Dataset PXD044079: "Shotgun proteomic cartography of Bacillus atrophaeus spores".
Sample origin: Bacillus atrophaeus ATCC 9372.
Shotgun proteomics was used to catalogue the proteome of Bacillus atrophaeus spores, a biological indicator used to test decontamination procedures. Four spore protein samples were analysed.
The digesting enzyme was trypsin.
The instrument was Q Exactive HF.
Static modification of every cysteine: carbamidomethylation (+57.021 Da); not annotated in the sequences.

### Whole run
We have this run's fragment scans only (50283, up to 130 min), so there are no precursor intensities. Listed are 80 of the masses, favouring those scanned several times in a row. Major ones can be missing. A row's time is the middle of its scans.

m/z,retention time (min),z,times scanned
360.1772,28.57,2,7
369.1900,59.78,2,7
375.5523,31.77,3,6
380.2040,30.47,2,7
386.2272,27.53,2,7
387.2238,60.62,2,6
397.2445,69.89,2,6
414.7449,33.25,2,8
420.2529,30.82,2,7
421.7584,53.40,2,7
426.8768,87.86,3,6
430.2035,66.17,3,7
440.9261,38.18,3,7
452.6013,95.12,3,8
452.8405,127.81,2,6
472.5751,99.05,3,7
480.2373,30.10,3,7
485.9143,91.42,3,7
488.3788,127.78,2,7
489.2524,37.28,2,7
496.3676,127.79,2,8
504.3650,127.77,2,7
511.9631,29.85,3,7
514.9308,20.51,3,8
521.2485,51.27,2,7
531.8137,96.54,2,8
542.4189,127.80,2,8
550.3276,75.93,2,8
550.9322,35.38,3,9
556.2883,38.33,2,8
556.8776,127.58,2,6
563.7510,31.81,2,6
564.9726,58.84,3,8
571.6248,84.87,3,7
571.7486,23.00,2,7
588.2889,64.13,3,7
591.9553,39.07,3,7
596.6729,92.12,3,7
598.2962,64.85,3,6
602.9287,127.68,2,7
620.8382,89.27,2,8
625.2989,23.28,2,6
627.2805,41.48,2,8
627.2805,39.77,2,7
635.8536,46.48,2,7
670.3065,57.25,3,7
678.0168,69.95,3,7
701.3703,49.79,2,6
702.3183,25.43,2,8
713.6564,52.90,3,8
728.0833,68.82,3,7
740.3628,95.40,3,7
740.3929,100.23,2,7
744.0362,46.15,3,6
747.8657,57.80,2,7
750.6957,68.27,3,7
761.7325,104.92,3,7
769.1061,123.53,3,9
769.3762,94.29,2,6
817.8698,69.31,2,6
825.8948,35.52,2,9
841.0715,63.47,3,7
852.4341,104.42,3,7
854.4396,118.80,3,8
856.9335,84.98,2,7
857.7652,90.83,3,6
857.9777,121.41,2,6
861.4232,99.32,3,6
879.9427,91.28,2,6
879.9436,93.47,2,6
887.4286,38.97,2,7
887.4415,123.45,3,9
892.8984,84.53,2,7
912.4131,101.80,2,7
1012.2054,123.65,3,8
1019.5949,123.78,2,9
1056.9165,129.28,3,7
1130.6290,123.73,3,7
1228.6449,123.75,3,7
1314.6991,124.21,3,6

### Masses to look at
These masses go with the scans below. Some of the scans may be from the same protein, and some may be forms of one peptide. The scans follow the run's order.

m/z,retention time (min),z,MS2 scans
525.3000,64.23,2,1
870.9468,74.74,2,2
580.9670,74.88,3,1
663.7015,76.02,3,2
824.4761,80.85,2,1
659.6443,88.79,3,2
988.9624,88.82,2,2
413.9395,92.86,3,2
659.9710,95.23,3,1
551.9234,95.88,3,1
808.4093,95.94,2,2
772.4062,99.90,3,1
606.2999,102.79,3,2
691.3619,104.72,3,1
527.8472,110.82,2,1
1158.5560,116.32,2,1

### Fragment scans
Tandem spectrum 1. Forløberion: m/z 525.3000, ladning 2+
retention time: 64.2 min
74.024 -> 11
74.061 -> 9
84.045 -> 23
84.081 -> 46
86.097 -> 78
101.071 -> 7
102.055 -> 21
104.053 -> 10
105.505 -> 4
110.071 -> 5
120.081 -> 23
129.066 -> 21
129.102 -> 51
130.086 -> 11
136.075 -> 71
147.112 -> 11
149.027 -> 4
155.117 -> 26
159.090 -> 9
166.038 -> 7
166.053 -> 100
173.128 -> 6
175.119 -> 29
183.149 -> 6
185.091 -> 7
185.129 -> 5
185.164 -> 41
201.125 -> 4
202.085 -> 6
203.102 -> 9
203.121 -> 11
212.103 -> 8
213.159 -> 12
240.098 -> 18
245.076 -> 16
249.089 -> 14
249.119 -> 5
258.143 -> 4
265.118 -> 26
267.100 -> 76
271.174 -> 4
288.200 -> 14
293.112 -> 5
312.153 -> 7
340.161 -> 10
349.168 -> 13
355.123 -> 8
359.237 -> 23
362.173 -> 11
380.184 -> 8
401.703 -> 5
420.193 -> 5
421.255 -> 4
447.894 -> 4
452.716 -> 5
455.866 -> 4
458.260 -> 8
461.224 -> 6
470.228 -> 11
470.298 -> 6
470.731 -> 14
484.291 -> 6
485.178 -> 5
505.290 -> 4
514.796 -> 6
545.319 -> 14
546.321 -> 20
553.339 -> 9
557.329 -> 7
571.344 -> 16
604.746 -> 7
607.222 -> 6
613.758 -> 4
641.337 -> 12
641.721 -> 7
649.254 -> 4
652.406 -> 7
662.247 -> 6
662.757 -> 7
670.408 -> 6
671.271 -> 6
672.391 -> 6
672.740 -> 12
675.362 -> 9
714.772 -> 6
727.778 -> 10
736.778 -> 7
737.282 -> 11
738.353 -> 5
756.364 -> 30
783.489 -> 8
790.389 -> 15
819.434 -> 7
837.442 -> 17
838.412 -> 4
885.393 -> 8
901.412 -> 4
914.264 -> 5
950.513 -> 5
Assignments:
166.05  y1 +M[Oxidation]
267.10  y2 +T
380.18  y3 +L
837.44  y7
950.51  y8 +L
213.16  b2 +VL
470.30  b4 +KE
557.33  b5 +S
670.41  b6 +I
783.49  b7 +L
203.10  y2-CH4SO
249.09  y2-H2O
362.17  y3-H2O
819.43  y7-H2O
652.41  b6-H2O
185.16  a2
458.26  int. LKES
74.06  immonium T
84.05  immonium E-H2O
84.08  immonium K-NH3
86.10  immonium L/I
102.06  immonium E
104.05  immonium M
Interpretation: VLKESILTM[Oxidation]
Match confidence: 99%
Could also be: none in contention

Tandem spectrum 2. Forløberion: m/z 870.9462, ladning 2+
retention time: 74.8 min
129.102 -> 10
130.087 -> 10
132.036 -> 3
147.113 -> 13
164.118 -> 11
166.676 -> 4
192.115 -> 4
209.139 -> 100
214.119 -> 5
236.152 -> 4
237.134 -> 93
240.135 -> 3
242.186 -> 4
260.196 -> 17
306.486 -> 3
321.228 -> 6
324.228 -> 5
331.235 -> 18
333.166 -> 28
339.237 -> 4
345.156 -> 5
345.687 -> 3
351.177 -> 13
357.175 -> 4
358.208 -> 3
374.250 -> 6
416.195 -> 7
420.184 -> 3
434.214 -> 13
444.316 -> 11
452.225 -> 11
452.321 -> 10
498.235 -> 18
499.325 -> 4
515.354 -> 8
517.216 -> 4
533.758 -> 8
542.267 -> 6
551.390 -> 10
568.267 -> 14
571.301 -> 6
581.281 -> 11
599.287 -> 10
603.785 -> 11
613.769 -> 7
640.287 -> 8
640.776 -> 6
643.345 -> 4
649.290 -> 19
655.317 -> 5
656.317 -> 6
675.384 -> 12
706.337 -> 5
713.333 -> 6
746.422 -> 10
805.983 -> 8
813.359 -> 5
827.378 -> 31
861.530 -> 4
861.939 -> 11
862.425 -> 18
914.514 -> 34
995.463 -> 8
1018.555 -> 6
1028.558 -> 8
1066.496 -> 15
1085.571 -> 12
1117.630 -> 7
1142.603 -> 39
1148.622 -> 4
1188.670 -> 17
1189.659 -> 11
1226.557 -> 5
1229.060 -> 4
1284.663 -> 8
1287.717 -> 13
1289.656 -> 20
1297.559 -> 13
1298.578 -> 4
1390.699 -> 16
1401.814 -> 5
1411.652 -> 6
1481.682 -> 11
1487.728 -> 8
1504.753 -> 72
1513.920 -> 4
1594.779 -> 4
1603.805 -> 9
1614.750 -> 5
Assignments:
147.11  y1 +K
260.20  y2 +L
331.24  y3 +A
444.32  y4 +L
515.35  y5 +A
675.38  y6 +C
746.42  y7 +A
914.51  y9 +PA
1028.56  y10 +N
1085.57  y11 +G
1142.60  y12 +G
1289.66  y13 +F
1390.70  y14 +T
1504.75  y15 +N
1603.81  y16 +V
237.13  b2 +HV
351.18  b3 +N
452.23  b4 +T
599.29  b5 +F
656.32  b6 +G
713.33  b7 +G
827.38  b8 +N
995.46  b10 +PA
498.24  b10²⁺
1066.50  b11 +A
533.76  b11²⁺
1226.56  b12 +C
613.77  b12²⁺
1297.56  b13 +A
649.29  b13²⁺
1481.68  b15 +LA
1594.78  b16 +L
129.10  y1-H2O
130.09  y1-NH3
242.19  y2-H2O
1487.73  y15-NH3
333.17  b3-H2O
434.21  b4-H2O
581.28  b5-H2O
640.29  b13-H2O²⁺
640.78  b13-NH3²⁺
209.14  a2
571.30  a5
861.94  precursor-H2O²⁺
862.43  precursor-NH3²⁺
214.12  int. VN
240.14  int. PAA
345.16  int. CAL
416.20  int. ACAL
420.18  int. NTFG
Interpretation: HVNTFGGNPAACALALK
Match confidence: 99%
Could also be: none in contention

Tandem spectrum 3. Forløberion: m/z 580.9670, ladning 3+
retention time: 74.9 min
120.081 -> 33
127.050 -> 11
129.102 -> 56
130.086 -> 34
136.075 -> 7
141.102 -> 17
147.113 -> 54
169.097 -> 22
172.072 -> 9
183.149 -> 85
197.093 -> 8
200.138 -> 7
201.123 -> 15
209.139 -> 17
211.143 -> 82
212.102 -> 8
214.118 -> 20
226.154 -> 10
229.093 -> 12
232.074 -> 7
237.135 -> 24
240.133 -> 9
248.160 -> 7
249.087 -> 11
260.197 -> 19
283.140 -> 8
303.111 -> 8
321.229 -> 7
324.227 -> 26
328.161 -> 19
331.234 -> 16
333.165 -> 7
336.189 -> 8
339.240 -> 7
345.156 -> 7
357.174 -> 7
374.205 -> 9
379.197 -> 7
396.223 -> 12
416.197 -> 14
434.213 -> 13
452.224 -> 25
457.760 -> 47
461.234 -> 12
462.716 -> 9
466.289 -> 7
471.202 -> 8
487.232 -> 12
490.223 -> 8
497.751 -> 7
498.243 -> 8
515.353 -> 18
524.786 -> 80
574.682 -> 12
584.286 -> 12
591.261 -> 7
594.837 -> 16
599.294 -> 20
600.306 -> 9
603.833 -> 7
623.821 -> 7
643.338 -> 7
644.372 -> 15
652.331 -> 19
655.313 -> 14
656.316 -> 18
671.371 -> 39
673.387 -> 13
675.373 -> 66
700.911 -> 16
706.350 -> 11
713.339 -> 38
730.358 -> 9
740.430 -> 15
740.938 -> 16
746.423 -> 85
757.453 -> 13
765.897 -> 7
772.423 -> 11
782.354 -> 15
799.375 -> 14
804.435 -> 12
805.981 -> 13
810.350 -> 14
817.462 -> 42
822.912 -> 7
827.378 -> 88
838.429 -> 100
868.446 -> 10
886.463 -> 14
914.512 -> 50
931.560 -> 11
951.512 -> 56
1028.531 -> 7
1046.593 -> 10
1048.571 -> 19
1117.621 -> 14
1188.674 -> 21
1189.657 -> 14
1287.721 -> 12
The same neutral mass as scan 2, at another charge and at about the same time. Shared peaks include that scan's b8, b10²⁺, y1, y2, y3, y5, y7 and y9.
Assignments:
147.11  y1 +K
260.20  y2 +L
331.23  y3 +A
515.35  y5 +AL
746.42  y7 +AC
817.46  y8 +A
914.51  y9 +P
457.76  y9²⁺
237.14  b2 +HV
452.22  b4 +NT
599.29  b5 +F
656.32  b6 +G
713.34  b7 +G
357.17  b7²⁺
827.38  b8 +N
462.72  b9²⁺ +P
498.24  b10²⁺ +A
129.10  y1-H2O
130.09  y1-NH3
333.17  b3-H2O
434.21  b4-H2O
810.35  b8-NH3
209.14  a2
229.09  int. GGN
240.13  int. PAA
283.14  int. NPA
303.11  int. AAC
345.16  int. CAL
416.20  int. ACAL
471.20  int. PAACA
584.29  int. PAACAL
120.08  immonium F
Interpretation: HVNTFGGNPAACALALK
Match confidence: 99%
Could also be: none in contention
Probable co-eluting peptide: LPLYGQELTK (2+), giving b2 211.14, y2 248.16, b3 324.23, y7 838.43, y8 951.51, y9 1048.57

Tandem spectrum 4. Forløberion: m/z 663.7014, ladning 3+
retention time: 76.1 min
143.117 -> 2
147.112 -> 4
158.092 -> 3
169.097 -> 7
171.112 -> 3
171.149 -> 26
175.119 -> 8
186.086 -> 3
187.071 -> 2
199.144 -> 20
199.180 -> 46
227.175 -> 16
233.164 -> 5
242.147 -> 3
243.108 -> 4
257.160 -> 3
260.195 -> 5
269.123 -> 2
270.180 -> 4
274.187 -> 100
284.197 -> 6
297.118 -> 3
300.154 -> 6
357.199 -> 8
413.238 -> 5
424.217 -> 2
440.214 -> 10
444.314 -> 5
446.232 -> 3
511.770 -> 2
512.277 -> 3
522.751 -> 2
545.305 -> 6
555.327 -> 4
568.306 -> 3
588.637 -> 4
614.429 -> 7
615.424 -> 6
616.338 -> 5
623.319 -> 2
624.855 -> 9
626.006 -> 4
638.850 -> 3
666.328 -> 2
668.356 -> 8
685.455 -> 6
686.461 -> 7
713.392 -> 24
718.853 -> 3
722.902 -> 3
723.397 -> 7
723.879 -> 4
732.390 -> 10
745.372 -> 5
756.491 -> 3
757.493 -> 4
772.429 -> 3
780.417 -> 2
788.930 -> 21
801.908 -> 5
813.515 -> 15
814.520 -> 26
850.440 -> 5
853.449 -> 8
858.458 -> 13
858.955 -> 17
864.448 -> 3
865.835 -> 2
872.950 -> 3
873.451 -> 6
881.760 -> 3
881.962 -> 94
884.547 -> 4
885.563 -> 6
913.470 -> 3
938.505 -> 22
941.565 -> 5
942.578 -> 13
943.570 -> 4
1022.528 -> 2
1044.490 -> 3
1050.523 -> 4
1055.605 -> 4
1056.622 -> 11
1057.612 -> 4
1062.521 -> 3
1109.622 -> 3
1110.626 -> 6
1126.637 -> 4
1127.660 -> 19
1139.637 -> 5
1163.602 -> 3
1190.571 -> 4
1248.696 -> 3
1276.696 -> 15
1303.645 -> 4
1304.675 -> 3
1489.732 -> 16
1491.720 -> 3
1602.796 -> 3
Assignments:
175.12  y1 +R
274.19  y2 +V
446.23  y4 +GD
545.31  y5 +V
616.34  y6 +A
713.39  y7 +P
357.20  y7²⁺
850.44  y8 +H
568.31  y10²⁺ +RE
668.36  y12²⁺ +SL
732.39  y13²⁺ +Q
788.93  y14²⁺ +L
853.45  y15²⁺ +E
881.96  y16²⁺ +G
938.51  y17²⁺ +L
626.01  y17³⁺
227.18  b2 +LL
284.20  b3 +G
413.24  b4 +E
1139.64  b10
1276.70  b11 +H
638.85  b11²⁺
722.90  b13²⁺ +PA
772.43  b14²⁺ +V
858.46  b16²⁺ +GD
158.09  y1-NH3
257.16  y2-NH3
723.88  y13-NH3²⁺
780.42  y14-NH3²⁺
872.95  y16-H2O²⁺
873.45  y16-NH3²⁺
723.40  b7-H2O
199.18  a2
1248.70  a11
143.12  int. LG-CO
169.10  int. PA
171.11  int. LG
187.07  int. GE
242.15  int. LQ
300.15  int. LGE
440.21  int. PAVGD
858.96  b16²⁺ M+1
Interpretation: LLGELQSLREHPAVGDVR
Match confidence: 99%
Could also be: none in contention
Probable co-eluting peptide: VVANGAGAAGIAIIK (2+), giving y1 147.11, b2 199.14, y2 260.20, b3 270.18, y4 444.31, y7 685.46, y8 756.49, y9 813.52

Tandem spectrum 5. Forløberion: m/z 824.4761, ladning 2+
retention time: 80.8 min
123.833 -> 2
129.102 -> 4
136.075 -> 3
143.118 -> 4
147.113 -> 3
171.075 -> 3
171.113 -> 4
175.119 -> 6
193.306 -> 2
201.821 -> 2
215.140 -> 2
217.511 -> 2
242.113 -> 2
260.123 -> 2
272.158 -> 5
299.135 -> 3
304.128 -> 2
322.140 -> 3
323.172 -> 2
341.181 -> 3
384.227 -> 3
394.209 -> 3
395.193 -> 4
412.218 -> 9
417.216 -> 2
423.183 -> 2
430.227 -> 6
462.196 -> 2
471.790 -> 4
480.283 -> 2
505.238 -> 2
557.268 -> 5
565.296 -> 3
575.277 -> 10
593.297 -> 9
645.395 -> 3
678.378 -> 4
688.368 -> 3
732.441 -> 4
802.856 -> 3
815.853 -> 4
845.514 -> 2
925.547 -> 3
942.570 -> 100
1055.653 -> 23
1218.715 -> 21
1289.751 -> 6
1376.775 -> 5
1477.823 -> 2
Assignments:
175.12  y1 +R
645.40  y6
732.44  y7 +S
845.51  y8 +L
942.57  y9 +P
471.79  y9²⁺
1055.65  y10 +L
1218.72  y11 +Y
1289.75  y12 +A
1376.78  y13 +S
1477.82  y14 +T
171.11  b2 +GI
272.16  b3 +T
430.23  b5 +SA
593.30  b6 +Y
925.55  y9-NH3
341.18  b4-H2O
412.22  b5-H2O
575.28  b6-H2O
688.37  b7-H2O
143.12  a2
565.30  a6
215.14  int. IT
242.11  int. TSA-H2O
260.12  int. TSA
304.13  int. SAY-H2O
322.14  int. SAY
423.18  int. TSAY
136.08  immonium Y
Interpretation: GITSAYLPLSATAVKR
Match confidence: 99%
Could also be: none in contention

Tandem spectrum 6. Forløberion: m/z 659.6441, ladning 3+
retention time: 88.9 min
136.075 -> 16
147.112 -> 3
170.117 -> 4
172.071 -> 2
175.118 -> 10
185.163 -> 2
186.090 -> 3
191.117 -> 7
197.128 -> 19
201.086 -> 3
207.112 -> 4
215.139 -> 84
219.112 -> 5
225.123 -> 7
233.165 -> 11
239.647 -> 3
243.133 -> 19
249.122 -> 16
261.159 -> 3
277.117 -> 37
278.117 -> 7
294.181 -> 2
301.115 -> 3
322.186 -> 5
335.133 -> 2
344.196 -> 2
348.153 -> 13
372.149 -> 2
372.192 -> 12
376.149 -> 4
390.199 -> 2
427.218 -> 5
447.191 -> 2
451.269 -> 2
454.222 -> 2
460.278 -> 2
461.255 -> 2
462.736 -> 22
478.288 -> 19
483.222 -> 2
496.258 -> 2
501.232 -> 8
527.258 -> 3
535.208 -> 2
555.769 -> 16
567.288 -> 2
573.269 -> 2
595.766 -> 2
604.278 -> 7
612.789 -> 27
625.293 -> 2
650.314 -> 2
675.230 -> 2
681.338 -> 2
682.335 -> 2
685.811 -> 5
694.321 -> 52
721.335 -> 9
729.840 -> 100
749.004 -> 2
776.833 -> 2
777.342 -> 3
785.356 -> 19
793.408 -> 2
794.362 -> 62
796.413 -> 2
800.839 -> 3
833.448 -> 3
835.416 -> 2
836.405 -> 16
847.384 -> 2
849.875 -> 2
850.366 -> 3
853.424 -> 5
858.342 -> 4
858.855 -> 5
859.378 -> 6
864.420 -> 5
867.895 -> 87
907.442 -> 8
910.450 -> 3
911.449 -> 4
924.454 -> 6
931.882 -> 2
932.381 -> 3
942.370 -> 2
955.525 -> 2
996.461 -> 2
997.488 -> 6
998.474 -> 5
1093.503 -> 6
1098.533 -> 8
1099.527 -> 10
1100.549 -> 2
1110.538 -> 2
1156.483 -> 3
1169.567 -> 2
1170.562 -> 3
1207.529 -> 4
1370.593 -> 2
Assignments:
175.12  y1 +R
322.19  y2 +F
478.29  y3 +R
239.65  y3²⁺
853.42  y6 +PYD
427.22  y6²⁺
462.74  y7²⁺ +A
527.26  y8²⁺ +E
1110.54  y9 +G
555.77  y9²⁺
612.79  y10²⁺ +N
694.32  y11²⁺ +Y
729.84  y12²⁺ +A
794.36  y13²⁺ +E
867.90  y14²⁺ +F
243.13  b2 +EI
390.20  b3 +F
460.28  y3-H2O
461.26  y3-NH3
835.42  y6-H2O
836.41  y6-NH3
907.44  y7-NH3
454.22  y7-NH3²⁺
1093.50  y9-NH3
604.28  y10-NH3²⁺
685.81  y11-NH3²⁺
785.36  y13-H2O²⁺
859.38  y14-NH3²⁺
225.12  b2-H2O
372.19  b3-H2O
501.23  b4-H2O
850.37  b7-NH3
215.14  a2
172.07  int. NG
201.09  int. EA
233.17  int. IF-CO
249.12  int. FE-CO
261.16  int. IF
277.12  int. FE
301.12  int. NGE
335.13  int. YNG
348.15  int. FEA
372.15  int. NGEA
376.15  int. PYD
136.08  immonium Y
Interpretation: EIFEAYNGEAPYDRFR
Match confidence: 99%
Could also be: none in contention

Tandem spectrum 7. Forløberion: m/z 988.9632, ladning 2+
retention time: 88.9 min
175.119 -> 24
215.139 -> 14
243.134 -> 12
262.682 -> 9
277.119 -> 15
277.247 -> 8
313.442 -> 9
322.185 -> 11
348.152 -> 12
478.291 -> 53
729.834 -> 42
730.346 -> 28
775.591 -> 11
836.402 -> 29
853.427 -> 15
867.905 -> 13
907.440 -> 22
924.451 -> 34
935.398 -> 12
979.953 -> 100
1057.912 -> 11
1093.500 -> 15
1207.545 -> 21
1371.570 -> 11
Same neutral mass as scan 6, at another charge and at about the same time. Recurring here: scan 6's b2, y1, y2, y3, y6, y12²⁺ and y14²⁺.
Assignments:
175.12  y1 +R
322.19  y2 +F
478.29  y3 +R
853.43  y6 +PYD
924.45  y7 +A
729.83  y12²⁺
867.91  y14²⁺ +FE
243.13  b2 +EI
836.40  y6-NH3
907.44  y7-NH3
1093.50  y9-NH3
1207.55  y10-NH3
215.14  a2
979.95  precursor-H2O²⁺
277.12  int. FE
348.15  int. FEA
Interpretation: EIFEAYNGEAPYDRFR
Match confidence: 90%
Could also be: none in contention

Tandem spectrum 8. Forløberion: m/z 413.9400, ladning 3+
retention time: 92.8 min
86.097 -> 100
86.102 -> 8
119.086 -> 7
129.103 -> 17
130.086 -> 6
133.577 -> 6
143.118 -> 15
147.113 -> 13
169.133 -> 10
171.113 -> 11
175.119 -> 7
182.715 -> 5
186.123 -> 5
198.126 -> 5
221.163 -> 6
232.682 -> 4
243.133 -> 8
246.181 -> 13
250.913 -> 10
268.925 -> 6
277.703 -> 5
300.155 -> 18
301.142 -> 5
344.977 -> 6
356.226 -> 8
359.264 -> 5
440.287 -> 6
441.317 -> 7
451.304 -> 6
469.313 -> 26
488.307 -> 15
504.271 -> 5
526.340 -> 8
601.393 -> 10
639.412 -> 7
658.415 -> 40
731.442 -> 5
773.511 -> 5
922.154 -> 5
Assignments:
147.11  y1 +K
246.18  y2 +V
359.26  y3 +L
488.31  y4 +E
601.39  y5 +I
658.42  y6 +G
186.12  b2 +GK
356.23  b4 +GL
469.31  b5 +L
639.41  b7 +IG
129.10  y1-H2O
130.09  y1-NH3
451.30  b5-H2O
441.32  a5
143.12  int. GL-CO
171.11  int. GL
243.13  int. IE
300.16  int. GIE
86.10  immonium L/I
Interpretation: GKGLLIGIELVK
Match confidence: 99%
Could also be: none in contention

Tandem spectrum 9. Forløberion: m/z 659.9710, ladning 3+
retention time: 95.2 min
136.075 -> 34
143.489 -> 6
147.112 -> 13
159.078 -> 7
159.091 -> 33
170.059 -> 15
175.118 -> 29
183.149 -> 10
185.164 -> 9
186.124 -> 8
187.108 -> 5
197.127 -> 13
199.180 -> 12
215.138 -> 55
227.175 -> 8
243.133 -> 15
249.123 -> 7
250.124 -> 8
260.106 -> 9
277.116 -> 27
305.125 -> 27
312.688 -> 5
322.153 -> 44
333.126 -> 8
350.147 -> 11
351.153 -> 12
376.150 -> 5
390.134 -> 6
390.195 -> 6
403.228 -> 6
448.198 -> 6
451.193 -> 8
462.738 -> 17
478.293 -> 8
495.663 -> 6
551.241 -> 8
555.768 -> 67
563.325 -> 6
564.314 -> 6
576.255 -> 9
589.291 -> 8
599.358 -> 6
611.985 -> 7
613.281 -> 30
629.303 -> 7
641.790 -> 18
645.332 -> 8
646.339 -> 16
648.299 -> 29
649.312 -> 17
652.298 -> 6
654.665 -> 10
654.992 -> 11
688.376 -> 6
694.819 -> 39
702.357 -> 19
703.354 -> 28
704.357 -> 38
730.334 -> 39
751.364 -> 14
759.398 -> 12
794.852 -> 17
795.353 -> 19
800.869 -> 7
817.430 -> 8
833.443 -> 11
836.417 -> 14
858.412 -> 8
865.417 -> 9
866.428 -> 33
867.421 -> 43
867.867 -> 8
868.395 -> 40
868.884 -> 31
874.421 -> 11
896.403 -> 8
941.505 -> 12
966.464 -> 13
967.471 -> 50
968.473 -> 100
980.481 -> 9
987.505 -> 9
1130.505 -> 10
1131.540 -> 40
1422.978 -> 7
Relative to scan 7, this peptide measures about 0.98 Da heavier. Recurring here: that scan's b2, y1 and y3. Moved by the same mass, divided by the ion's charge: scan 7's y12²⁺ to 730.33, y14²⁺ to 868.40.
Assignments:
175.12  y1 +R
478.29  y3 +RF
462.74  y7²⁺
555.77  y9²⁺ +GE
613.28  y10²⁺ +N[Deamidated]
694.82  y11²⁺ +Y
730.33  y12²⁺ +A
794.85  y13²⁺ +E
868.40  y14²⁺ +F
243.13  b2 +EI
390.20  b3 +F
836.42  y6-NH3
215.14  a2
376.15  int. PYD
136.08  immonium Y
795.35  y13²⁺ M+1
Interpretation: EIFEAYN[Deamidated]GEAPYDRFR
Match confidence: 99%
Could also be: none in contention

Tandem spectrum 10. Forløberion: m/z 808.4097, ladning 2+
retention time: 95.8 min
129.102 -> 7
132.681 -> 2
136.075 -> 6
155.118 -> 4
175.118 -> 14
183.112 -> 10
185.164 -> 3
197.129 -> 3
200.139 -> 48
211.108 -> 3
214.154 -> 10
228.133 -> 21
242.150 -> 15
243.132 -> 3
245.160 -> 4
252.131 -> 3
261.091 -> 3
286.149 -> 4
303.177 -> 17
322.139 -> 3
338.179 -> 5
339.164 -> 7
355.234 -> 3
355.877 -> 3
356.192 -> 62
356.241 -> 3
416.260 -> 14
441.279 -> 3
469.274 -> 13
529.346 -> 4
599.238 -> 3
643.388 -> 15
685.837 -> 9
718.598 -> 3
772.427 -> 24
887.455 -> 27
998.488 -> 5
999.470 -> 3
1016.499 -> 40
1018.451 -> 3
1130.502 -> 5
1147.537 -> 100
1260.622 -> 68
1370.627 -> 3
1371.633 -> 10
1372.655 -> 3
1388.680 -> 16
Assignments:
175.12  y1 +R
303.18  y2 +Q
416.26  y3 +I
529.35  y4 +L
643.39  y5 +N
772.43  y6 +E
887.46  y7 +D
1016.50  y8 +E
1147.54  y9 +M
1260.62  y10 +I
1388.68  y11 +Q
228.13  b2 +NL
356.19  b3 +Q
469.27  b4 +I
286.15  y2-NH3
998.49  y8-H2O
999.47  y8-NH3
1130.50  y9-NH3
685.84  y11-H2O²⁺
211.11  b2-NH3
338.18  b3-H2O
339.16  b3-NH3
200.14  a2
441.28  a4
214.15  int. LQ-CO
242.15  int. LQ
261.09  int. ME
355.23  int. LQI
Interpretation: NLQIMEDENLIQR
Match confidence: 99%
Could also be: none in contention

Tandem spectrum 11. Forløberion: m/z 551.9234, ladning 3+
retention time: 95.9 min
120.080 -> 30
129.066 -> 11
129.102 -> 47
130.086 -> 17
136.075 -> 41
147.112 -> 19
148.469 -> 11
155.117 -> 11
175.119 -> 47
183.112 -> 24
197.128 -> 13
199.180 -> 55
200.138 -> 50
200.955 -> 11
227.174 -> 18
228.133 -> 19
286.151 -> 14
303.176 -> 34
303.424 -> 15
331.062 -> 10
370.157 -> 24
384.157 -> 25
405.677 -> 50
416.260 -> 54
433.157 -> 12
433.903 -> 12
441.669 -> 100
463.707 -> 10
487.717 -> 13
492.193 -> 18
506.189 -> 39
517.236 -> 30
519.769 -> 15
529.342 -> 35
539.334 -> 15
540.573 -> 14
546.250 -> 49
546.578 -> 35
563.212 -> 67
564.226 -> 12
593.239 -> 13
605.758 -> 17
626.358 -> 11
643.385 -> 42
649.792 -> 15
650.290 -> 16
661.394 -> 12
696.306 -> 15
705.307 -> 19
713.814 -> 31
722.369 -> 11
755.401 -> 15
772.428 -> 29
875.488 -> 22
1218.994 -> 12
Compared with scan 10, this peptide measures about 37.94 Da heavier. The peaks in common include scan 10's b2, y1, y2, y3, y4, y5 and y6.
Assignments:
175.12  y1 +R
303.18  y2 +Q
416.26  y3 +I
529.34  y4 +L
643.39  y5 +N
772.43  y6 +E
593.24  y9²⁺ +ME[Cation:Ca]D
649.79  y10²⁺ +I
713.81  y11²⁺ +Q
228.13  b2 +NL
286.15  y2-NH3
626.36  y5-NH3
755.40  y6-NH3
705.31  y11-NH3²⁺
200.14  a2
546.25  precursor-NH3³⁺
650.29  y10²⁺ M+1
Interpretation: NLQIMEDENLIQR plus a calcium ion in place of two protons (+37.947 Da), site not determined
Match confidence: 90%
Could also be: none in contention

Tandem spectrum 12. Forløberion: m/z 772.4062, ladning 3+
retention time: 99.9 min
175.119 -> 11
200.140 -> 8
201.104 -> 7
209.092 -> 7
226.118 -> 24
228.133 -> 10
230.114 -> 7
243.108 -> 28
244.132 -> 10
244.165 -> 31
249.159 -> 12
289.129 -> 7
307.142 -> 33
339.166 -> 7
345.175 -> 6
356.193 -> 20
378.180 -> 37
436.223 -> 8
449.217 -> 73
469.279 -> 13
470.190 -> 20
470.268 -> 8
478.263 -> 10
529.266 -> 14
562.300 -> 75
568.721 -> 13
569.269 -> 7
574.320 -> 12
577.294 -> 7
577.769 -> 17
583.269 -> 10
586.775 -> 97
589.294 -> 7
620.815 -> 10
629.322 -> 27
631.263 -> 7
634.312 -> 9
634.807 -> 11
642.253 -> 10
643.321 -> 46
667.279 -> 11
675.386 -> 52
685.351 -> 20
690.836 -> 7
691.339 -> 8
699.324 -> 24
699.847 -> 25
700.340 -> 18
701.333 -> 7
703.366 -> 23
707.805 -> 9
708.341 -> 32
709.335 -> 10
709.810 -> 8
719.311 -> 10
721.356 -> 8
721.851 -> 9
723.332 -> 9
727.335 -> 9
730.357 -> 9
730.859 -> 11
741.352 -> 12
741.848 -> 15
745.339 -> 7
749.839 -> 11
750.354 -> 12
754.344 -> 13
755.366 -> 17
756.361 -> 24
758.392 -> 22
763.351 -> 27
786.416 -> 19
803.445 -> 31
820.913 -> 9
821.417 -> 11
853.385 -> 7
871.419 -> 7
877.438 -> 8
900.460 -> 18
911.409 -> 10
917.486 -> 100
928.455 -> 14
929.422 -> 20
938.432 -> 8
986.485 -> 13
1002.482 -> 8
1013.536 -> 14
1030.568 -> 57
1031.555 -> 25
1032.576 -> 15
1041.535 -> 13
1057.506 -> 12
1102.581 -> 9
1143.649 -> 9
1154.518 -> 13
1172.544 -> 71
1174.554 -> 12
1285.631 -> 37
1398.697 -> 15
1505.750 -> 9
Assignments:
307.14  y2 +CK
378.18  y3 +A
449.22  y4 +A
562.30  y5 +I
675.39  y6 +I
803.45  y7 +Q
917.49  y8 +N
1030.57  y9 +I
1143.65  y10 +I
758.39  y14²⁺
244.13  b2 +DK
345.18  b3 +T
574.32  b5 +TK
703.37  b6 +E
436.22  b8²⁺ +PA
986.49  b9 +D
1057.51  b10 +A
529.27  b10²⁺
1172.54  b11 +D
586.78  b11²⁺
1285.63  b12 +I
643.32  b12²⁺
1398.70  b13 +I
699.85  b13²⁺
820.91  b15²⁺ +NQ
877.44  b16²⁺ +I
786.42  y7-NH3
900.46  y8-NH3
1013.54  y9-NH3
226.12  b2-H2O
685.35  b6-H2O
1154.52  b11-H2O
577.77  b11-H2O²⁺
634.31  b12-H2O²⁺
634.81  b12-NH3²⁺
691.34  b13-NH3²⁺
200.14  int. IN-CO
228.13  int. IN
243.11  int. NQ
356.19  int. INQ
469.28  int. IINQ
470.19  int. PADAD
583.27  int. PADADI
821.42  b15²⁺ M+1
Interpretation: DKTTKEPADADIINQIIAACK
Match confidence: 90%
Could also be: none in contention

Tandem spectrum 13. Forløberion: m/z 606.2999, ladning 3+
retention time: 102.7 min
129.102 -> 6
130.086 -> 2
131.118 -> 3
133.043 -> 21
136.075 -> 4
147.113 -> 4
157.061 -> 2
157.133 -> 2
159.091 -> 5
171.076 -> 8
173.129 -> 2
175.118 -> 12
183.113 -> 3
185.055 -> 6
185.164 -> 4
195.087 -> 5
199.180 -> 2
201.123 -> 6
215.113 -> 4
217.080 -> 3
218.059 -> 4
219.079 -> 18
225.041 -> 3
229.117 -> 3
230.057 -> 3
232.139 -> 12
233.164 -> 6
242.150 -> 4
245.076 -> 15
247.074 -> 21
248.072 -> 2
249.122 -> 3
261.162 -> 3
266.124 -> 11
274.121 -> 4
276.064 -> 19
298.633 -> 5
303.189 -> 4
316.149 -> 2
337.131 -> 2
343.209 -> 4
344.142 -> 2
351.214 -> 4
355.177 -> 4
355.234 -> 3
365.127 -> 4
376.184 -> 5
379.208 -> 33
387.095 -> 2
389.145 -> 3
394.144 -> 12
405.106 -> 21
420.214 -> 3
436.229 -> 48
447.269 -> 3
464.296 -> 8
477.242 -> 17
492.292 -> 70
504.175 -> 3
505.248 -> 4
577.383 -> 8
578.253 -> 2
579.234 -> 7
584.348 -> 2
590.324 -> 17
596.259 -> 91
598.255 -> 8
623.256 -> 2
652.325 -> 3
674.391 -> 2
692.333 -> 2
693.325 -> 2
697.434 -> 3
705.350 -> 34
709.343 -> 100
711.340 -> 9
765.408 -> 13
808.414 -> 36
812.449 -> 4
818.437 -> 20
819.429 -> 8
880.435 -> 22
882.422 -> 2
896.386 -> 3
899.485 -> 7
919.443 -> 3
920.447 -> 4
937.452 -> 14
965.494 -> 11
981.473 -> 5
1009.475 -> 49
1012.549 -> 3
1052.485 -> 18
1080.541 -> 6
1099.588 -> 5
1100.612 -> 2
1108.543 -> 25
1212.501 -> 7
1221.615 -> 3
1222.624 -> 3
Assignments:
175.12  y1 +R
232.14  y2 +G
436.23  y4 +GF
596.26  y5 +C
298.63  y5²⁺
709.34  y6 +I
355.18  y6²⁺
808.41  y7 +V
937.45  y8 +E
1052.49  y9 +D
1212.50  y10 +C
195.09  b2 +HG
266.12  b3 +A
379.21  b4 +L
492.29  b5 +L
303.19  b6²⁺ +I
765.41  b7 +C
880.44  b8 +D
1009.48  b9 +E
505.25  b9²⁺
1108.54  b10 +V
1221.62  b11 +I
215.11  y2-NH3
579.23  y5-NH3
919.44  y8-H2O
598.26  y10-NH3²⁺
711.34  y12-NH3²⁺
351.21  a4
464.30  a5
981.47  a9
1080.54  a10
201.12  int. EV-CO
217.08  int. DE-CO
218.06  int. CG
229.12  int. EV
242.15  int. GAL
245.08  int. DE
274.12  int. IC
276.06  int. CD
344.14  int. DEV
355.23  int. GALL
365.13  int. CGF
387.10  int. CDE-H2O
389.15  int. ICD
405.11  int. CDE
504.18  int. CDEV
133.04  immonium C(cam)
1222.62  b11 M+1
Interpretation: HGALLICDEVICGFGR
Match confidence: 99%
Could also be: none in contention
Probable co-eluting peptide: DMFIDIGASSR (2+), giving b2 247.07, b3 394.14, y5 477.24, y6 590.32, y7 705.35, y8 818.44

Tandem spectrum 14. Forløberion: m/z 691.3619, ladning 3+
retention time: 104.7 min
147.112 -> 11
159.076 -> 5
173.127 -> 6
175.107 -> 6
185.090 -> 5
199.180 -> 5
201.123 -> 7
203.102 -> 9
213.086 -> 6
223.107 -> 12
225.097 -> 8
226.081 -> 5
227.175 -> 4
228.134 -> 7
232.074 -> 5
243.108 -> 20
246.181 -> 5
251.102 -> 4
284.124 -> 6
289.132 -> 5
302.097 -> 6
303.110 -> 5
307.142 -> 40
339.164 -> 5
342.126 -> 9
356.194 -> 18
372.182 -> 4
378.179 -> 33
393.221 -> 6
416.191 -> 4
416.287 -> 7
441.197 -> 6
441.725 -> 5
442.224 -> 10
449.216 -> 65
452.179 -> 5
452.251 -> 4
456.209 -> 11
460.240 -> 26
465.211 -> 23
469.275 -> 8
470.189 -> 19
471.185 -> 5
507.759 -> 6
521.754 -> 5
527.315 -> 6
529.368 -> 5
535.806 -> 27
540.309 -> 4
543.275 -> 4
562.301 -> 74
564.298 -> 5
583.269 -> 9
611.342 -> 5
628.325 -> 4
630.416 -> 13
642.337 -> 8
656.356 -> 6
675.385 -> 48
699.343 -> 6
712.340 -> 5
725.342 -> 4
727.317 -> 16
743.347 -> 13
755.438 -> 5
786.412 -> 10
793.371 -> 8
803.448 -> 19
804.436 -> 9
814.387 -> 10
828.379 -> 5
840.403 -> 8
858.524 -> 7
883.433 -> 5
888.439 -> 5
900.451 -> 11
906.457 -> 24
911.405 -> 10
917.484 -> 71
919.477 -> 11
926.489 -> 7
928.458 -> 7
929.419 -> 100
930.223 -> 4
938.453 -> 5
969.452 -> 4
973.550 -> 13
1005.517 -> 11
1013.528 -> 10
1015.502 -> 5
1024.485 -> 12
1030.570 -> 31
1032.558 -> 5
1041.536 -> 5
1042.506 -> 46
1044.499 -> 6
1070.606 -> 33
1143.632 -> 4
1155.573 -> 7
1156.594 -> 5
Compared with scan 12, this peptide measures about 243.13 Da lighter. Recurring here: scan 12's y2, y3, y4, y5, y6, y7, y8 and y9. Moved by the same mass, divided by the ion's charge: scan 12's b6 to 460.24 (b4 here), b9 to 743.35 (b7 here), b10 to 814.39 (b8 here), b11 to 929.42 (b9 here), b11²⁺ to 465.21 (b9²⁺ here).
Assignments:
147.11  y1 +K
307.14  y2 +C
378.18  y3 +A
449.22  y4 +A
562.30  y5 +I
675.39  y6 +I
803.45  y7 +Q
917.48  y8 +N
1030.57  y9 +I
203.10  b2 +TT
460.24  b4 +KE
628.33  b6 +PA
743.35  b7 +D
372.18  b7²⁺
814.39  b8 +A
929.42  b9 +D
465.21  b9²⁺
1042.51  b10 +I
521.75  b10²⁺
1155.57  b11 +I
699.34  b13²⁺ +NQ
289.13  y2-H2O
786.41  y7-NH3
900.45  y8-NH3
1013.53  y9-NH3
656.36  y12-H2O²⁺
926.49  y17-H2O²⁺
185.09  b2-H2O
442.22  b4-H2O
725.34  b7-H2O
911.41  b9-H2O
456.21  b9-H2O²⁺
1024.49  b10-H2O
175.11  a2
199.18  int. II-CO
227.18  int. II
228.13  int. IN
232.07  int. AC
243.11  int. NQ
284.12  int. PAD
302.10  int. DAD
303.11  int. AAC
356.19  int. INQ
416.19  int. IAAC
469.28  int. IINQ
470.19  int. PADAD
583.27  int. PADADI
Interpretation: TTKEPADADIINQIIAACK
Match confidence: 99%
Could also be: none in contention

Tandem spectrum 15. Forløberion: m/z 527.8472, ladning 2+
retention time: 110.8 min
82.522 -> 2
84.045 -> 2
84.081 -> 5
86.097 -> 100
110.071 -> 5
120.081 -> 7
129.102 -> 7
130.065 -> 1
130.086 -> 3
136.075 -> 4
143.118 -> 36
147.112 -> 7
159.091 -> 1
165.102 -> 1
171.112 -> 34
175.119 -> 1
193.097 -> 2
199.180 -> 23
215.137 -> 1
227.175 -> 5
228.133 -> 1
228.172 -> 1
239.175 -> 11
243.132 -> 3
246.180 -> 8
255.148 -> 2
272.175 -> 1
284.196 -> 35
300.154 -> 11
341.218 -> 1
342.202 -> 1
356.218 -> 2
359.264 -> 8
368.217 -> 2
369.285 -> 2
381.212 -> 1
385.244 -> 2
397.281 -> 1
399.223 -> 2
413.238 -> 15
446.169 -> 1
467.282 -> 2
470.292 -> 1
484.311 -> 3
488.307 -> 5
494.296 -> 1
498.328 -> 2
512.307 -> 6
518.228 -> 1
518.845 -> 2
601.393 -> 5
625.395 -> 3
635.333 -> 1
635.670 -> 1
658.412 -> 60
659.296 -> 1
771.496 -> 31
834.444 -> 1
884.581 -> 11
Relative to scan 8, the neutral mass is about 185.12 Da lighter. Recurring here: that scan's y1, y2, y3, y4, y5 and y6. Moved by the same mass: that scan's b4 to 171.11 (b2 here), b5 to 284.20 (b3 here).
Assignments:
147.11  y1 +K
246.18  y2 +V
359.26  y3 +L
488.31  y4 +E
601.39  y5 +I
658.41  y6 +G
771.50  y7 +I
884.58  y8 +L
171.11  b2 +GL
284.20  b3 +L
397.28  b4 +I
129.10  y1-H2O
130.09  y1-NH3
228.17  y2-H2O
470.29  y4-H2O
143.12  a2
369.29  a4
518.85  precursor-H2O²⁺
199.18  int. LL-CO
215.14  int. IE-CO
227.18  int. LL
243.13  int. IE
300.15  int. GIE
342.20  int. ELV
356.22  int. IEL
413.24  int. IGIE
84.05  immonium E-H2O
84.08  immonium K-NH3
86.10  immonium L/I
Interpretation: GLLIGIELVK
Match confidence: 99%
Could also be: none in contention

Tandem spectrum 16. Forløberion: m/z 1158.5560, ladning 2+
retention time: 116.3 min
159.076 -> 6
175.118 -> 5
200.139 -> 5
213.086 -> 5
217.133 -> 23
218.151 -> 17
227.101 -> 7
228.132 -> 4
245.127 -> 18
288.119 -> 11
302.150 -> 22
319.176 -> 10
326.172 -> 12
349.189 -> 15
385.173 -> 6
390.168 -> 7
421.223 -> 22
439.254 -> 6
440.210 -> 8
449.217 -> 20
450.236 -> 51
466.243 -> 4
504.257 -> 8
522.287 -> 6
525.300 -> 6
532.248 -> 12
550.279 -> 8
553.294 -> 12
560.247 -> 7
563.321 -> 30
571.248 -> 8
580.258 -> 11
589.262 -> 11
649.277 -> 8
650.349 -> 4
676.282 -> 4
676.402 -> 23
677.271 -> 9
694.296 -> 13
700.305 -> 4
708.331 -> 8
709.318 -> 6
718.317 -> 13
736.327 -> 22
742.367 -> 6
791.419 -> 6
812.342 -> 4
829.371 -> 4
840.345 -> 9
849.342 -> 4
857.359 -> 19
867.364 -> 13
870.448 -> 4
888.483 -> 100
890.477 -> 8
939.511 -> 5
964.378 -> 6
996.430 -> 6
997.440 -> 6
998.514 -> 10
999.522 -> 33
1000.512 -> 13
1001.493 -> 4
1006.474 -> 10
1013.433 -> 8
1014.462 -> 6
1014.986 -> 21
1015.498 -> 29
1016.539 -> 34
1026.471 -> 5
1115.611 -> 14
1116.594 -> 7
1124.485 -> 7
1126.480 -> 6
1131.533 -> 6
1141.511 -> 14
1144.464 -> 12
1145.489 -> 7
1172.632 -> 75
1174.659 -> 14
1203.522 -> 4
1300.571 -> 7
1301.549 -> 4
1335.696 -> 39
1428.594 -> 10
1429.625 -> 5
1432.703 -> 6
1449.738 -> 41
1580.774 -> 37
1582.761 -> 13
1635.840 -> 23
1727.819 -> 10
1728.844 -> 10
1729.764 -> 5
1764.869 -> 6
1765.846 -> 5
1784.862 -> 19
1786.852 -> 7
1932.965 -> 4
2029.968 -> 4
Assignments:
218.15  y2 +AK
349.19  y3 +M
450.24  y4 +T
563.32  y5 +I
676.40  y6 +I
791.42  y7 +D
888.48  y8 +P
1016.54  y9 +Q
1115.61  y10 +V
1172.63  y11 +G
1335.70  y12 +Y
1449.74  y13 +N
1580.77  y14 +M
1784.86  y16 +GF
1014.99  y18²⁺ +PF
159.08  b2 +TG
288.12  b3 +E
385.17  b4 +P
589.26  b6 +FG
736.33  b7 +F
867.36  b8 +M
1144.46  b10 +NY
1300.57  b12 +GV
200.14  y2-H2O
999.52  y9-NH3
1432.70  y13-NH3
1006.47  y18-NH3²⁺
571.25  b6-H2O
718.32  b7-H2O
964.38  b9-NH3
708.33  a7
213.09  int. PD
217.13  int. PF-CO
227.10  int. EP
228.13  int. VQ
245.13  int. PF
302.15  int. PFG
326.17  int. PDI
439.25  int. PDII
440.21  int. VQPD
449.22  int. PFGF
580.26  int. PFGFM
694.30  int. PFGFMN
Interpretation: TGEPFGFMNYGVQPDIITMAK
Match confidence: 99%
Could also be: none in contention

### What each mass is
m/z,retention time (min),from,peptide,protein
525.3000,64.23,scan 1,VLKESILTM[Oxidation],Aminotransferase (A0ABM5LUG0)
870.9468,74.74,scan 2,HVNTFGGNPAACALALK,Aminotransferase (A0ABM5LUG0)
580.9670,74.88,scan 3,HVNTFGGNPAACALALK,Aminotransferase (A0ABM5LUG0)
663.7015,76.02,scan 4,LLGELQSLREHPAVGDVR,Aminotransferase (A0ABM5LUG0)
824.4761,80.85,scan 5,GITSAYLPLSATAVKR,Aminotransferase (A0ABM5LUG0)
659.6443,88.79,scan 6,EIFEAYNGEAPYDRFR,Aminotransferase (A0ABM5LUG0)
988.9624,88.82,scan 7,EIFEAYNGEAPYDRFR,Aminotransferase (A0ABM5LUG0)
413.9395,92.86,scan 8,GKGLLIGIELVK,Aminotransferase (A0ABM5LUG0)
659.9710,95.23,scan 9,EIFEAYN[Deamidated]GEAPYDRFR,Aminotransferase (A0ABM5LUG0)
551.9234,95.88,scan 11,NLQIMEDENLIQR with a calcium ion in place of two protons (+37.947 Da) (unlocalised),Aminotransferase (A0ABM5LUG0)
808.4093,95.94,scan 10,NLQIMEDENLIQR,Aminotransferase (A0ABM5LUG0)
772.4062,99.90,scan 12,DKTTKEPADADIINQIIAACK,Aminotransferase (A0ABM5LUG0)
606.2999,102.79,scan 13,HGALLICDEVICGFGR,Aminotransferase (A0ABM5LUG0)
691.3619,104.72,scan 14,TTKEPADADIINQIIAACK,Aminotransferase (A0ABM5LUG0)
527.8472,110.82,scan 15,GLLIGIELVK,Aminotransferase (A0ABM5LUG0)
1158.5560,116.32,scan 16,TGEPFGFMNYGVQPDIITMAK,Aminotransferase (A0ABM5LUG0)

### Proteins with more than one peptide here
- Scans 1, 2, 3, 4, 5, 6, 7, 8, 9, 10, 11, 12, 13, 14, 15 and 16: 12 peptides of Aminotransferase (BATR1942_02230, A0ABM5LUG0). These scans cover residues 240-338, 346-396 and 435-443 of its 443 residues.